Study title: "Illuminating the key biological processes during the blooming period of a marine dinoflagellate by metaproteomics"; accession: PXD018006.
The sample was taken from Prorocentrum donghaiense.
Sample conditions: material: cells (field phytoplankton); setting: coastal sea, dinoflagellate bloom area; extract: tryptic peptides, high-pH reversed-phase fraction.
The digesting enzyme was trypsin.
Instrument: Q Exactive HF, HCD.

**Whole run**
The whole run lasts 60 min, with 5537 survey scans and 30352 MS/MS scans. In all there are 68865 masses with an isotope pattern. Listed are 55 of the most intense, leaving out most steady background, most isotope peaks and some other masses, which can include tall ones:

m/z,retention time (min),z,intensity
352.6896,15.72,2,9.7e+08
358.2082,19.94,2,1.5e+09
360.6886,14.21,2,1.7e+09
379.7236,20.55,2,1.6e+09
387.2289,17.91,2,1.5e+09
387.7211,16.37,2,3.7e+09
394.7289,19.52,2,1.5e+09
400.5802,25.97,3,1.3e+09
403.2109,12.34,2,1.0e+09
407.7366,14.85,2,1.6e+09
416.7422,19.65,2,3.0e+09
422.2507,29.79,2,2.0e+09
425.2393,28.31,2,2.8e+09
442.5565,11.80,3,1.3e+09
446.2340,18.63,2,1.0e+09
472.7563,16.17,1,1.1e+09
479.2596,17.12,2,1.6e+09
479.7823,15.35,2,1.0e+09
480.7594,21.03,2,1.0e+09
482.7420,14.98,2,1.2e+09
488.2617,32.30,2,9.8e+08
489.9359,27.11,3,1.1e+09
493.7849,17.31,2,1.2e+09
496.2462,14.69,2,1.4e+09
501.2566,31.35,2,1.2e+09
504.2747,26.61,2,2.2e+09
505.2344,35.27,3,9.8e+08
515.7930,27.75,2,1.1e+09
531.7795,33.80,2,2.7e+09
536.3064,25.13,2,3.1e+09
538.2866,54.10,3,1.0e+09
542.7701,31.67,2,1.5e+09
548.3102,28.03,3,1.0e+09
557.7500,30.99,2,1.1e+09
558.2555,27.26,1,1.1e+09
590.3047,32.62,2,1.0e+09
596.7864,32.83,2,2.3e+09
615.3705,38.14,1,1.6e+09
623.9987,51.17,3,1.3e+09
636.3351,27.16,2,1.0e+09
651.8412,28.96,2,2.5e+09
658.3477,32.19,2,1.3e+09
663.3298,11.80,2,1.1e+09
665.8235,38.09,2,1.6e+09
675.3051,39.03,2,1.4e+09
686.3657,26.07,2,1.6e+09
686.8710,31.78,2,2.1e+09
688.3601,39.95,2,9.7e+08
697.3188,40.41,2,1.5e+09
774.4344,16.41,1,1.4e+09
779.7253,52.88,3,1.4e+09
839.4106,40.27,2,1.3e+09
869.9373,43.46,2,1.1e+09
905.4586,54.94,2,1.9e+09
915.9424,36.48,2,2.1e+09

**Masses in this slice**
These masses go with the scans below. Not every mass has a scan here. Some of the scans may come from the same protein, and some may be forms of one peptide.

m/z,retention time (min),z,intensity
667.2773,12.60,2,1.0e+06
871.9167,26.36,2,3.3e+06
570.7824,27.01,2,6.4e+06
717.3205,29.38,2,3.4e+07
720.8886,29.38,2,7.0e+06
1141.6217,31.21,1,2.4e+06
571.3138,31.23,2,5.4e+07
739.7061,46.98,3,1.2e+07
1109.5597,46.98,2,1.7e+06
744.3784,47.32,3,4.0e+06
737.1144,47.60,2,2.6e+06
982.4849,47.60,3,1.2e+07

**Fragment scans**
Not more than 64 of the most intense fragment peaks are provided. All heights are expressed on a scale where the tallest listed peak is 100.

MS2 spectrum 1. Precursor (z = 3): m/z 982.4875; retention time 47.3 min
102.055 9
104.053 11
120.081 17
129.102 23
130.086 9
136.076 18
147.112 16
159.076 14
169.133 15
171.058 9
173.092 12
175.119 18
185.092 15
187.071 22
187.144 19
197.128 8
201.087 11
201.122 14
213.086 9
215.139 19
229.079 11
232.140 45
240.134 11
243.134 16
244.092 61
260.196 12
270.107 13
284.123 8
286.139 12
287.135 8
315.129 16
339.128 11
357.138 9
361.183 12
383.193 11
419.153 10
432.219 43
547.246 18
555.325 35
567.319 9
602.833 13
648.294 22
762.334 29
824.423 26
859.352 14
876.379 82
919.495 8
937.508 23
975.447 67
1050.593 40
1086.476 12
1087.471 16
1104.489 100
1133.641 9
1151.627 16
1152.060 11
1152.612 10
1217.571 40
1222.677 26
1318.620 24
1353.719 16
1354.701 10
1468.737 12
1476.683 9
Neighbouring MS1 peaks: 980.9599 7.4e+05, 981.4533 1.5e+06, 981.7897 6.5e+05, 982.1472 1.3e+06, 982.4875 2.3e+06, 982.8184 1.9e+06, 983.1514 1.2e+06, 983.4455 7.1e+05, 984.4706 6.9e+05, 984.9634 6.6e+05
Putative peptide: EGVLRPGDIITAMDGTTIEVNNTDAEGR selected as M+1
Estimated confidence: 99%
Other candidates: none found
Protein: Cytosol aminopeptidase domain-containing protein (PCOR1329_LOCUS58191, A0ABN9VI89, Prorocentrum cordatum)
Assigned peaks:
102.055 9 a1+
104.053 11 imm(M)
120.081 17 ?
129.102 23 ?
130.086 9 ?
136.076 18 ?
147.112 16 ?
159.076 14 a2+
169.133 15 ?
171.058 9 ?
173.092 12 int. TA
175.119 18 y1+
185.092 15 ?
187.071 22 b2+
187.144 19 int. IT-CO
197.128 8 int. IT-H2O
201.087 11 int. AE
201.122 14 ?
213.086 9 ?
215.139 19 int. IT
229.079 11 ?
232.140 45 y2+
240.134 11 ?
243.134 16 int. IE
244.092 61 ?
260.196 12 ?
270.107 13 int. PGD
284.123 8 ?
286.139 12 b3+
287.135 8 ?
315.129 16 ?
339.128 11 ?
357.138 9 ?
361.183 12 y3+
383.193 11 int. PGDI
419.153 10 ?
432.219 43 y4+
547.246 18 y5+
555.325 35 b5+
567.319 9 b11-H2O++
602.833 13 b12-H2O++
648.294 22 y6+
762.334 29 y7+
824.423 26 b8+
859.352 14 y8-NH3+
876.379 82 y8+
919.495 8 b9-H2O+
937.508 23 b9+
975.447 67 y9+
1050.593 40 b10+
1086.476 12 y10-H2O+
1087.471 16 y10-NH3+
1104.489 100 y10+
1133.641 9 ?
1151.627 16 ?
1152.060 11 ?
1152.612 10 ?
1217.571 40 y11+
1222.677 26 b12+
1318.620 24 y12+
1353.719 16 b13+
1354.701 10 ?
1468.737 12 b14+
1476.683 9 y14+

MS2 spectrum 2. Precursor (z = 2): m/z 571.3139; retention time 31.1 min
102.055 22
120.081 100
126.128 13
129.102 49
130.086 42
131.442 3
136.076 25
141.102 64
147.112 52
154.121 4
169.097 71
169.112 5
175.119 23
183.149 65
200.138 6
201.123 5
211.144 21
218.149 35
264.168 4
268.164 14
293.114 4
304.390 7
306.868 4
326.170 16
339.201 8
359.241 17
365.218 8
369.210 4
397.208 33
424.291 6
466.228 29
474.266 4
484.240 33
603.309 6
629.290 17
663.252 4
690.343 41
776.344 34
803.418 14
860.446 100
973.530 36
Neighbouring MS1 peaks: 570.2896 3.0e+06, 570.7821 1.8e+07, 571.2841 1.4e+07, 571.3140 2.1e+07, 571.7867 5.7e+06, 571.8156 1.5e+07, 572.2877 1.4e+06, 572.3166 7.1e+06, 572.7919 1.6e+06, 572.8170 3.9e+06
Putative peptide: APIGLSEDALR
Estimated confidence: 99%
Other candidates: none found
Protein: Uncharacterized protein (PCOR1329_LOCUS84788, A0ABN9YII7, Prorocentrum cordatum)
Assigned peaks:
102.055 22 imm(E)
120.081 100 ?
126.128 13 ?
129.102 49 ?
130.086 42 ?
131.442 3 ?
136.076 25 ?
141.102 64 a2+
147.112 52 ?
154.121 4 ?
169.097 71 b2+
169.112 5 ?
175.119 23 y1+
183.149 65 ?
200.138 6 ?
201.123 5 ?
211.144 21 ?
218.149 35 ?
264.168 4 b3-H2O+
268.164 14 int. PIG
293.114 4 ?
304.390 7 ?
306.868 4 ?
326.170 16 ?
339.201 8 b4+
359.241 17 y3+
365.218 8 ?
369.210 4 ?
397.208 33 ?
424.291 6 ?
466.228 29 ?
474.266 4 y4+
484.240 33 ?
603.309 6 y5+
629.290 17 ?
663.252 4 ?
690.343 41 y6+
776.344 34 ?
803.418 14 y7+
860.446 100 y8+
973.530 36 y9+

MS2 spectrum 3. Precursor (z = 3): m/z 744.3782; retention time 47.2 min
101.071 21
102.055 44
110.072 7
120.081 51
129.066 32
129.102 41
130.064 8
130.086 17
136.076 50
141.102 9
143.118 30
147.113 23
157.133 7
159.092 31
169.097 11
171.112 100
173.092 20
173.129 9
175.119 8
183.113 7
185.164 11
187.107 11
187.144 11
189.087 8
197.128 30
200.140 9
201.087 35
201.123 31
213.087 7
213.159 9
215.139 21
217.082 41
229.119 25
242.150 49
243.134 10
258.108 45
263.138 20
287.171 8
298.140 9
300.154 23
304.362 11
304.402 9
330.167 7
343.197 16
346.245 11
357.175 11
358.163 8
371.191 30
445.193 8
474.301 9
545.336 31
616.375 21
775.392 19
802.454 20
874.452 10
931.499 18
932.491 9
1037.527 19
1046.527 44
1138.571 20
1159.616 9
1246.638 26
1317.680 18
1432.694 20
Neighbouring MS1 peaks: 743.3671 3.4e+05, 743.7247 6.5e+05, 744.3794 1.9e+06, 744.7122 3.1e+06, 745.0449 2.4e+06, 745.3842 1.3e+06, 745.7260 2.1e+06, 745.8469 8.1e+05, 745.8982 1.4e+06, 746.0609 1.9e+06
Putative peptide: LGAEVSELDASIDEWAAQGK[+14.0157]K
Estimated confidence: 85%
Other candidates: none found
Protein: Methyltransferase domain-containing protein (PCOR1329_LOCUS35167, A0ABN9T3K1, Prorocentrum cordatum)
Assigned peaks:
101.071 21 imm(Q)
102.055 44 imm(E)
110.072 7 ?
120.081 51 ?
129.066 32 ?
129.102 41 y1-H2O+
130.064 8 ?
130.086 17 y1-NH3+
136.076 50 ?
141.102 9 ?
143.118 30 a2+
147.113 23 y1+
157.133 7 ?
159.092 31 imm(W)
169.097 11 ?
171.112 100 b2+
173.092 20 ?
173.129 9 ?
175.119 8 ?
183.113 7 ?
185.164 11 ?
187.107 11 ?
187.144 11 ?
189.087 8 ?
197.128 30 ?
200.140 9 ?
201.087 35 ?
201.123 31 ?
213.087 7 ?
213.159 9 ?
215.139 21 ?
217.082 41 ?
229.119 25 ?
242.150 49 b3+
243.134 10 ?
258.108 45 int. GAE
263.138 20 ?
287.171 8 ?
298.140 9 ?
300.154 23 int. AEV
304.362 11 ?
304.402 9 ?
330.167 7 int. SEL
343.197 16 a4+
346.245 11 y3+
357.175 11 int. GAEV
358.163 8 int. ELD
371.191 30 b4+
445.193 8 int. EVSE
474.301 9 y4+
545.336 31 y5+
616.375 21 y6+
775.392 19 ?
802.454 20 y7+
874.452 10 ?
931.499 18 y8+
932.491 9 ?
1037.527 19 ?
1046.527 44 y9+
1138.571 20 ?
1159.616 9 y10+
1246.638 26 y11+
1317.680 18 y12+
1432.694 20 y13+

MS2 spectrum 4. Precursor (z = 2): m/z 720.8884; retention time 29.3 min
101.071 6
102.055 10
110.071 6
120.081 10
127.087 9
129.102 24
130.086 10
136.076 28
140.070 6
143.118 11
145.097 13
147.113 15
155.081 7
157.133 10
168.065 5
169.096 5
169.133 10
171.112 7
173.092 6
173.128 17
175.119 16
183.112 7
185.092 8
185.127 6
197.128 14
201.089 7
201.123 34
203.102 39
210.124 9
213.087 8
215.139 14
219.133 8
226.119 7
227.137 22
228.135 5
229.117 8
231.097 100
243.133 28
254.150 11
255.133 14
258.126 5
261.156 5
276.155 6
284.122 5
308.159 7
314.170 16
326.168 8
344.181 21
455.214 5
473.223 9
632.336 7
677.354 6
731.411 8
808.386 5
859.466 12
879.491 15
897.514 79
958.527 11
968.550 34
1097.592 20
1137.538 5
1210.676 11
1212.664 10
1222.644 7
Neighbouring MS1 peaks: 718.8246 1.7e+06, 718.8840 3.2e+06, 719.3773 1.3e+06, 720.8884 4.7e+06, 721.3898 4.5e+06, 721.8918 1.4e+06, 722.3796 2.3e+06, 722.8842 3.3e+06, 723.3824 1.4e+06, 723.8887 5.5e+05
Putative peptide: TELEAPARPVASLS
Estimated confidence: 90%
Other candidates: none found
Protein: Granule-bound starch synthase 1, chloroplastic/amyloplastic (PCOR1329_LOCUS80560, A0ABN9XWZ1, Prorocentrum cordatum)
Assigned peaks:
101.071 6 ?
102.055 10 imm(E)
110.071 6 ?
120.081 10 ?
127.087 9 ?
129.102 24 ?
130.086 10 ?
136.076 28 ?
140.070 6 ?
143.118 11 int. VA-CO
145.097 13 ?
147.113 15 ?
155.081 7 ?
157.133 10 ?
168.065 5 ?
169.096 5 int. AP
169.133 10 int. PV-CO
171.112 7 int. VA
173.092 6 ?
173.128 17 ?
175.119 16 ?
183.112 7 ?
185.092 8 ?
185.127 6 ?
197.128 14 int. PV
201.089 7 ?
201.123 34 y2-H2O+
203.102 39 a2+
210.124 9 ?
213.087 8 b2-H2O+
215.139 14 int. EL-CO
219.133 8 y2+
226.119 7 ?
227.137 22 ?
228.135 5 ?
229.117 8 ?
231.097 100 b2+
243.133 28 int. EL
254.150 11 ?
255.133 14 ?
258.126 5 ?
261.156 5 ?
276.155 6 ?
284.122 5 ?
308.159 7 ?
314.170 16 int. LEA
326.168 8 b3-H2O+
344.181 21 b3+
455.214 5 b4-H2O+
473.223 9 b4+
632.336 7 ?
677.354 6 ?
731.411 8 ?
808.386 5 ?
859.466 12 ?
879.491 15 ?
897.514 79 y9+
958.527 11 ?
968.550 34 y10+
1097.592 20 y11+
1137.538 5 ?
1210.676 11 y12+
1212.664 10 ?
1222.644 7 b12+

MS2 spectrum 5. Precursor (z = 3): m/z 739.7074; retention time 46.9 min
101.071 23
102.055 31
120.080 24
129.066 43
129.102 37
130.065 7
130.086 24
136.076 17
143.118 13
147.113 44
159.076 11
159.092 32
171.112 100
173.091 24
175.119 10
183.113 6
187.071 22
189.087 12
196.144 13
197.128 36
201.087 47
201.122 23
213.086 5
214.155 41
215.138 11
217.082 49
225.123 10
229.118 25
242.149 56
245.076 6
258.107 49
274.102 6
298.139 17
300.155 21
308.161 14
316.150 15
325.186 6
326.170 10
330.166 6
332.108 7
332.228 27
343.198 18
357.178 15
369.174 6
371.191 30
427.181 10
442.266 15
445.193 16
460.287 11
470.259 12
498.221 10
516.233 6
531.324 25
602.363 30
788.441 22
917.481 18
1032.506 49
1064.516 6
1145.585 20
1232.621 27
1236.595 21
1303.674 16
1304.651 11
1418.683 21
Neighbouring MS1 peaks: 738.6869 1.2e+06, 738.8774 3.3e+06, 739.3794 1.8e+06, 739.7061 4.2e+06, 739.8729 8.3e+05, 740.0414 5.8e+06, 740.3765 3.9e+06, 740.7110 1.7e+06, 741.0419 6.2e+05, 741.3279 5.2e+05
Compared with scan 3, this peptide measures about 14.01 Da lighter. Shared peaks include scan 3's b2+, b3+, b4+ and y1+. Moved by the same mass: that scan's y3+ to 332.228, y4+ to 460.287, y5+ to 531.324, y6+ to 602.363, y7+ to 788.441.
Putative peptide: LGAEVSELDASIDEWAAQGKK
Estimated confidence: 99%
Other candidates: none found
Protein: Methyltransferase domain-containing protein (PCOR1329_LOCUS35167, A0ABN9T3K1, Prorocentrum cordatum)
Assigned peaks:
101.071 23 imm(Q)
102.055 31 imm(E)
120.080 24 ?
129.066 43 int. GA
129.102 37 y1-H2O+
130.065 7 ?
130.086 24 y1-NH3+
136.076 17 ?
143.118 13 a2+
147.113 44 y1+
159.076 11 int. AS
159.092 32 imm(W)
171.112 100 b2+
173.091 24 int. AE-CO
175.119 10 ?
183.113 6 int. SI-H2O
187.071 22 int. DA
189.087 12 int. SE-CO
196.144 13 ?
197.128 36 ?
201.087 47 int. AE
201.122 23 int. SI
213.086 5 ?
214.155 41 a3+
215.138 11 ?
217.082 49 int. SE
225.123 10 ?
229.118 25 int. EV
242.149 56 b3+
245.076 6 int. DE
258.107 49 int. GAE
274.102 6 int. DAS
298.139 17 int. EVS-H2O
300.155 21 int. AEV
308.161 14 ?
316.150 15 int. EVS
325.186 6 ?
326.170 10 ?
330.166 6 int. SEL
332.108 7 ?
332.228 27 y3+
343.198 18 a4+
357.178 15 int. GAEV
369.174 6 ?
371.191 30 b4+
427.181 10 ?
442.266 15 a5+
445.193 16 int. EVSE
460.287 11 y4+
470.259 12 b5+
498.221 10 ?
516.233 6 ?
531.324 25 y5+
602.363 30 y6+
788.441 22 y7+
917.481 18 y8+
1032.506 49 y9+
1064.516 6 ?
1145.585 20 y10+
1232.621 27 y11+
1236.595 21 ?
1303.674 16 y12+
1304.651 11 ?
1418.683 21 y13+

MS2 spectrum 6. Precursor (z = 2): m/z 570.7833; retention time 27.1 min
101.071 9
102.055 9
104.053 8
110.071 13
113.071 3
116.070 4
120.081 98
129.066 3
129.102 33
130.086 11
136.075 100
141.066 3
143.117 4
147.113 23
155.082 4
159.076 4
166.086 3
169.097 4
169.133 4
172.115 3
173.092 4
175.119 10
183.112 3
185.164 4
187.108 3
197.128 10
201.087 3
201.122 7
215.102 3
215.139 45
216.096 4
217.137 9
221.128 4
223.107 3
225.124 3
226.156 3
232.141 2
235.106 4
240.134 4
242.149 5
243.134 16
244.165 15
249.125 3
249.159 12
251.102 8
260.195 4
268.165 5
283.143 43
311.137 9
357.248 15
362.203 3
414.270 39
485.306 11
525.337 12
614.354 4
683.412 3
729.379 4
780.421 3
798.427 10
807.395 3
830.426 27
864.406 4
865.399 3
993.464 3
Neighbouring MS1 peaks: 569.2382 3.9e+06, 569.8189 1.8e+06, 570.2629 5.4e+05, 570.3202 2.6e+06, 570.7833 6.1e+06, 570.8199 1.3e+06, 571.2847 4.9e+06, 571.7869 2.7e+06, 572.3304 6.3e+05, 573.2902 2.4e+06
Putative peptide: unidentified

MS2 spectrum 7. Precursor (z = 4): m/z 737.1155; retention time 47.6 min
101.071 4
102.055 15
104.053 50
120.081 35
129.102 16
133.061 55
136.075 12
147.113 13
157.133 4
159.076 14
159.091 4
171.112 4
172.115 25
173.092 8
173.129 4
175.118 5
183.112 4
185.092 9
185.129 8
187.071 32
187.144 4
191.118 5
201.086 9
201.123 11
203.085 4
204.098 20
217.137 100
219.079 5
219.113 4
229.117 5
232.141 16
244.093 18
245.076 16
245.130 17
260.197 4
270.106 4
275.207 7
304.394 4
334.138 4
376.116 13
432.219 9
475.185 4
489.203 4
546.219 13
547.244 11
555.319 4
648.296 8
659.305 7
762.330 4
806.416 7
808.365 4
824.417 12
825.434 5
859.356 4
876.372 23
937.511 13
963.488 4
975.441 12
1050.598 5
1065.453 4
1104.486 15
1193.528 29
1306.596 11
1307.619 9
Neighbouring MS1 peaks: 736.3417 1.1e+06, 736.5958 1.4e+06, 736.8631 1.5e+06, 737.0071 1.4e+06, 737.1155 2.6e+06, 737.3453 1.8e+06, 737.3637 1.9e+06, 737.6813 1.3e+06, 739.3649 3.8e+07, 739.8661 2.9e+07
Putative peptide: EGVLRPGDIITAMDGTTIEVNNTDAEGR selected as M+1
Estimated confidence: 99%
Other candidates: none found
Protein: Cytosol aminopeptidase domain-containing protein (PCOR1329_LOCUS58191, A0ABN9VI89, Prorocentrum cordatum)
Assigned peaks:
101.071 4 ?
102.055 15 a1+
104.053 50 imm(M)
120.081 35 ?
129.102 16 ?
133.061 55 ?
136.075 12 ?
147.113 13 ?
157.133 4 ?
159.076 14 a2+
159.091 4 ?
171.112 4 ?
172.115 25 ?
173.092 8 ?
173.129 4 ?
175.118 5 y1+
183.112 4 ?
185.092 9 ?
185.129 8 ?
187.071 32 b2+
187.144 4 ?
191.118 5 ?
201.086 9 ?
201.123 11 ?
203.085 4 ?
204.098 20 ?
217.137 100 ?
219.079 5 ?
219.113 4 ?
229.117 5 ?
232.141 16 y2+
244.093 18 ?
245.076 16 ?
245.130 17 ?
260.197 4 ?
270.106 4 int. PGD
275.207 7 ?
304.394 4 ?
334.138 4 ?
376.116 13 ?
432.219 9 y4+
475.185 4 ?
489.203 4 ?
546.219 13 ?
547.244 11 y5+
555.319 4 b5+
648.296 8 y6+
659.305 7 ?
762.330 4 y7+
806.416 7 b8-H2O+
808.365 4 ?
824.417 12 b8+
825.434 5 ?
859.356 4 y8-NH3+
876.372 23 y8+
937.511 13 b9+
963.488 4 ?
975.441 12 y9+
1050.598 5 b10+
1065.453 4 ?
1104.486 15 y10+
1193.528 29 ?
1306.596 11 ?
1307.619 9 ?

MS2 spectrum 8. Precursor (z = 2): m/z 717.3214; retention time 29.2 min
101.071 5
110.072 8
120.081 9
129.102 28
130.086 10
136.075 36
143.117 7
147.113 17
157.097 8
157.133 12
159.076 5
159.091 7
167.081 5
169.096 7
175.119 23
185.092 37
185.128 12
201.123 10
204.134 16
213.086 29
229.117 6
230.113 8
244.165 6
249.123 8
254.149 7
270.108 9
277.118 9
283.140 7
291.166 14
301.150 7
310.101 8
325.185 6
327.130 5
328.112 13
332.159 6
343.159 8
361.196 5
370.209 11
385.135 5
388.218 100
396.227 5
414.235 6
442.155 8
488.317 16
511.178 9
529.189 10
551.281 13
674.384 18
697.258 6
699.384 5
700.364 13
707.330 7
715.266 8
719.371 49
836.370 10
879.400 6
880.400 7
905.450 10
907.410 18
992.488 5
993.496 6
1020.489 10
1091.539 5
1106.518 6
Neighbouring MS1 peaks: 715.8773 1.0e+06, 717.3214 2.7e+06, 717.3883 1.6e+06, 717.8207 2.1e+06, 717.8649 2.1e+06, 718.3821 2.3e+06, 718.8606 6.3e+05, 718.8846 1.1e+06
Putative peptide: DPDGGSWPAYPSGK
Estimated confidence: 99%
Other candidates: none found
Protein: FAD-dependent oxidoreductase 2 FAD-binding domain-containing protein (PCOR1329_LOCUS34034, A0ABN9PDC8, Prorocentrum cordatum)
Assigned peaks:
101.071 5 ?
110.072 8 ?
120.081 9 ?
129.102 28 y1-H2O+
130.086 10 y1-NH3+
136.075 36 imm(Y)
143.117 7 ?
147.113 17 y1+
157.097 8 ?
157.133 12 ?
159.076 5 ?
159.091 7 imm(W)
167.081 5 ?
169.096 7 int. PA
175.119 23 ?
185.092 37 a2+
185.128 12 ?
201.123 10 ?
204.134 16 y2+
213.086 29 b2+
229.117 6 ?
230.113 8 ?
244.165 6 ?
249.123 8 ?
254.149 7 ?
270.108 9 int. PDG
277.118 9 ?
283.140 7 ?
291.166 14 y3+
301.150 7 ?
310.101 8 b3-H2O+
325.185 6 ?
327.130 5 int. PDGG
328.112 13 b3+
332.159 6 int. PAY
343.159 8 ?
361.196 5 ?
370.209 11 y4-H2O+
385.135 5 b4+
388.218 100 y4+
396.227 5 ?
414.235 6 ?
442.155 8 b5+
488.317 16 ?
511.178 9 b6-H2O+
529.189 10 b6+
551.281 13 y5+
674.384 18 ?
697.258 6 b7-H2O+
699.384 5 ?
700.364 13 ?
707.330 7 ?
715.266 8 b7+
719.371 49 y7+
836.370 10 ?
879.400 6 ?
880.400 7 ?
905.450 10 y8+
907.410 18 ?
992.488 5 y9+
993.496 6 y9+ 13C
1020.489 10 ?
1091.539 5 ?
1106.518 6 y11+

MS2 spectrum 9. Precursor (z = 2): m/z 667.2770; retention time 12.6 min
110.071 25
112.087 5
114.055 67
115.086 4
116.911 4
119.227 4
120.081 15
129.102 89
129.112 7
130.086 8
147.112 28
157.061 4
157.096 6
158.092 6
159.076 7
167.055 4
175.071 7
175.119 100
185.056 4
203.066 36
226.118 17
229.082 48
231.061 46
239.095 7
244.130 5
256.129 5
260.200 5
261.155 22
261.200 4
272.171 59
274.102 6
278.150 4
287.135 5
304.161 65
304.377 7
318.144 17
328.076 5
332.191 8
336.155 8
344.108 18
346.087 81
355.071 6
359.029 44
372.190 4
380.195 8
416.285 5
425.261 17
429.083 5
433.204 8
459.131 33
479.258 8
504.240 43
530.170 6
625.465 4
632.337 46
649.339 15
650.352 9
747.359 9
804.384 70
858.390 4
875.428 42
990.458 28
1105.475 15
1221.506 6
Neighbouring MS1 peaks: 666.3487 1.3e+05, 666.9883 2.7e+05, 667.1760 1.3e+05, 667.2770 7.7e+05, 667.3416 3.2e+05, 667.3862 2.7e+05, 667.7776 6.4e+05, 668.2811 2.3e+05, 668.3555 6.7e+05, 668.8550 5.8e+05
Putative peptide: [+42.0106]-ADDDAGDKAEER
Estimated confidence: 99%
Other candidates: none found
Protein: Ribosomal protein eL8/eL30/eS12/Gadd45 domain-containing protein (PCOR1329_LOCUS30685, A0ABN9SLV3, Prorocentrum cordatum)
Assigned peaks:
110.071 25 ?
112.087 5 imm(R-NH3)
114.055 67 b1+
115.086 4 ?
116.911 4 ?
119.227 4 ?
120.081 15 ?
129.102 89 ?
129.112 7 imm(R)
130.086 8 ?
147.112 28 ?
157.061 4 ?
157.096 6 ?
158.092 6 y1-NH3+
159.076 7 ?
167.055 4 ?
175.071 7 ?
175.119 100 y1+
185.056 4 ?
203.066 36 int. DD-CO
226.118 17 ?
229.082 48 b2+
231.061 46 int. DD
239.095 7 ?
244.130 5 int. DK
256.129 5 ?
260.200 5 ?
261.155 22 ?
261.200 4 ?
272.171 59 ?
274.102 6 ?
278.150 4 ?
287.135 5 y2-NH3+
304.161 65 y2+
304.377 7 ?
318.144 17 ?
328.076 5 ?
332.191 8 ?
336.155 8 ?
344.108 18 b3+
346.087 81 int. DDD
355.071 6 ?
359.029 44 ?
372.190 4 int. AGDK
380.195 8 ?
416.285 5 ?
425.261 17 ?
429.083 5 ?
433.204 8 y3+
459.131 33 b4+
479.258 8 ?
504.240 43 y4+
530.170 6 b5+
625.465 4 ?
632.337 46 y5+
649.339 15 ?
650.352 9 ?
747.359 9 y6+
804.384 70 y7+
858.390 4 y8-NH3+
875.428 42 y8+
990.458 28 ?
1105.475 15 y10+
1221.506 6 ?

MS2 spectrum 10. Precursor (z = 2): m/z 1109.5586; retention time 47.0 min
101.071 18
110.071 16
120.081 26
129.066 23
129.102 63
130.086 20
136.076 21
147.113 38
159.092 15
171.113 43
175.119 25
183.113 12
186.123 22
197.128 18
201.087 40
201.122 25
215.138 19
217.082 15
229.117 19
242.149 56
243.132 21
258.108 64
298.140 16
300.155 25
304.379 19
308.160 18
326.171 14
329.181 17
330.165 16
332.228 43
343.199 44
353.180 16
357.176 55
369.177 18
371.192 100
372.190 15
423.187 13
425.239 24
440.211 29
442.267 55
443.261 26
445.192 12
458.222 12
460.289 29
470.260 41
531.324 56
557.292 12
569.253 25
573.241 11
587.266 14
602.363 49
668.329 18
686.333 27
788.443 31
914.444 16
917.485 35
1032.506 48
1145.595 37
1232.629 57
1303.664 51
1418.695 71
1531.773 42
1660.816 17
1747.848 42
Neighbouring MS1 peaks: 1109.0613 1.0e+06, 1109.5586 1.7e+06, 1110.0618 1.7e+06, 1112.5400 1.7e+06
Putative peptide: LGAEVSELDASIDEWAAQGKK selected as M+1
Estimated confidence: 99%
Other candidates: none found
Protein: Methyltransferase domain-containing protein (PCOR1329_LOCUS35167, A0ABN9T3K1, Prorocentrum cordatum)
Assigned peaks:
101.071 18 imm(Q)
110.071 16 ?
120.081 26 ?
129.066 23 int. GA
129.102 63 y1-H2O+
130.086 20 y1-NH3+
136.076 21 ?
147.113 38 y1+
159.092 15 imm(W)
171.113 43 b2+
175.119 25 ?
183.113 12 int. SI-H2O
186.123 22 int. GK
197.128 18 ?
201.087 40 int. AE
201.122 25 int. SI
215.138 19 int. EL-CO
217.082 15 int. SE
229.117 19 int. EV
242.149 56 b3+
243.132 21 int. EL
258.108 64 int. GAE
298.140 16 ?
300.155 25 int. AEV
304.379 19 ?
308.160 18 ?
326.171 14 ?
329.181 17 ?
330.165 16 int. SEL
332.228 43 y3+
343.199 44 a4+
353.180 16 b4-H2O+
357.176 55 int. GAEV
369.177 18 ?
371.192 100 b4+
372.190 15 ?
423.187 13 ?
425.239 24 ?
440.211 29 ?
442.267 55 a5+
443.261 26 y4-NH3+
445.192 12 int. EVSE
458.222 12 ?
460.289 29 y4+
470.260 41 b5+
531.324 56 y5+
557.292 12 b6+
569.253 25 ?
573.241 11 ?
587.266 14 ?
602.363 49 y6+
668.329 18 b7-H2O+
686.333 27 b7+
788.443 31 y7+
914.444 16 b9+
917.485 35 y8+
1032.506 48 y9+
1145.595 37 y10+
1232.629 57 y11+
1303.664 51 y12+
1418.695 71 y13+
1531.773 42 y14+
1660.816 17 y15+
1747.848 42 y16+

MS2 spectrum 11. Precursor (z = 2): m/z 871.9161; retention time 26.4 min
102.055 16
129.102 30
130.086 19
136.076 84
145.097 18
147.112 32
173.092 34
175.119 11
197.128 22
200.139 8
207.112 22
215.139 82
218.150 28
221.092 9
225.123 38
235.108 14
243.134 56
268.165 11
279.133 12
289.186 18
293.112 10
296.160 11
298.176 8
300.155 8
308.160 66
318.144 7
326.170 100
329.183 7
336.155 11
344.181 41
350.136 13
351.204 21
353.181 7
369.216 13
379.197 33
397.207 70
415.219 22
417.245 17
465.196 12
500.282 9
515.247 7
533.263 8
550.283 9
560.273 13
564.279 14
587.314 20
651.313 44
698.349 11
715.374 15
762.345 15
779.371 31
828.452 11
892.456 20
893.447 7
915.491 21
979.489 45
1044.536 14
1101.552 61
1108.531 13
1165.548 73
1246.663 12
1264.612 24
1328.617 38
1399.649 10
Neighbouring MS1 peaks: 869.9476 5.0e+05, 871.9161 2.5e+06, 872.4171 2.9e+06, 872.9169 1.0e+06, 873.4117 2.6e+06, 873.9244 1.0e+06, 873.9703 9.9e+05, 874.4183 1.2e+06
Putative peptide: ELTAYGESLQSM[+15.9949]QAAK
Estimated confidence: 99%
Other candidates: none found
Protein: Biogenesis of lysosome-related organelles complex 1 subunit 1 (PCOR1329_LOCUS84060, A0ABN9YE08, Prorocentrum cordatum)
Assigned peaks:
102.055 16 a1+
129.102 30 y1-H2O+
130.086 19 y1-NH3+
136.076 84 imm(Y)
145.097 18 int. TA-CO
147.112 32 y1+
173.092 34 int. TA
175.119 11 ?
197.128 22 ?
200.139 8 y2-H2O+
207.112 22 int. AY-CO
215.139 82 a2+
218.150 28 y2+
221.092 9 int. YG
225.123 38 b2-H2O+
235.108 14 int. AY
243.134 56 b2+
268.165 11 ?
279.133 12 ?
289.186 18 y3+
293.112 10 ?
296.160 11 ?
298.176 8 ?
300.155 8 ?
308.160 66 ?
318.144 7 int. TAY-H2O
326.170 100 b3-H2O+
329.183 7 int. SLQ
336.155 11 int. TAY
344.181 41 b3+
350.136 13 int. YGE
351.204 21 ?
353.181 7 ?
369.216 13 ?
379.197 33 ?
397.207 70 b4-H2O+
415.219 22 b4+
417.245 17 y4+
465.196 12 ?
500.282 9 y5-CH4SO+
515.247 7 ?
533.263 8 ?
550.283 9 ?
560.273 13 b5-H2O+
564.279 14 y5+
587.314 20 y6-CH4SO+
651.313 44 y6+
698.349 11 ?
715.374 15 y7-CH4SO+
762.345 15 y7-NH3+
779.371 31 y7+
828.452 11 y8-CH4SO+
892.456 20 y8+
893.447 7 ?
915.491 21 y9-CH4SO+
979.489 45 y9+
1044.536 14 y10-CH4SO+
1101.552 61 y11-CH4SO+
1108.531 13 y10+
1165.548 73 y11+
1246.663 12 ?
1264.612 24 y12-CH4SO+
1328.617 38 y12+
1399.649 10 y13+

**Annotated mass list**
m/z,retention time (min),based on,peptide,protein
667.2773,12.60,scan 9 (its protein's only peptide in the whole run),[+42.0106]-ADDDAGDKAEER,Ribosomal protein eL8/eL30/eS12/Gadd45 domain-containing protein (A0ABN9SLV3) (rests on one peptide)
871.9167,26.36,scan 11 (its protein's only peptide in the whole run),ELTAYGESLQSM[+15.9949]QAAK,Biogenesis of lysosome-related organelles complex 1 subunit 1 (A0ABN9YE08) (rests on one peptide)
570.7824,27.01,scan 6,unknown,-
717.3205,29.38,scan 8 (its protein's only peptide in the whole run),DPDGGSWPAYPSGK,FAD-dependent oxidoreductase 2 FAD-binding domain-containing protein (A0ABN9PDC8) (rests on one peptide)
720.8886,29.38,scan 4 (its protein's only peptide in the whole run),TELEAPARPVASLS,"Granule-bound starch synthase 1, chloroplastic/amyloplastic (A0ABN9XWZ1) (rests on one peptide)"
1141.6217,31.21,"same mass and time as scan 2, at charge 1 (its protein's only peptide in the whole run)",APIGLSEDALR,Uncharacterized protein (A0ABN9YII7) (rests on one peptide)
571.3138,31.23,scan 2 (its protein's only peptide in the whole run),APIGLSEDALR,Uncharacterized protein (A0ABN9YII7) (rests on one peptide)
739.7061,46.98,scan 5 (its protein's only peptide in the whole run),LGAEVSELDASIDEWAAQGKK,Methyltransferase domain-containing protein (A0ABN9T3K1) (rests on one peptide)
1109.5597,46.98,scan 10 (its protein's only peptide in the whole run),LGAEVSELDASIDEWAAQGKK selected as M+1,Methyltransferase domain-containing protein (A0ABN9T3K1) (rests on one peptide)
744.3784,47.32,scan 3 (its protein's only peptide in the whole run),LGAEVSELDASIDEWAAQGK[+14.0157]K,Methyltransferase domain-containing protein (A0ABN9T3K1) (rests on one peptide)
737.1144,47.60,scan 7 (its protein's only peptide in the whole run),EGVLRPGDIITAMDGTTIEVNNTDAEGR selected as M+1,Cytosol aminopeptidase domain-containing protein (A0ABN9VI89) (rests on one peptide)
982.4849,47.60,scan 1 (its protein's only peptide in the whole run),EGVLRPGDIITAMDGTTIEVNNTDAEGR selected as M+1,Cytosol aminopeptidase domain-containing protein (A0ABN9VI89) (rests on one peptide)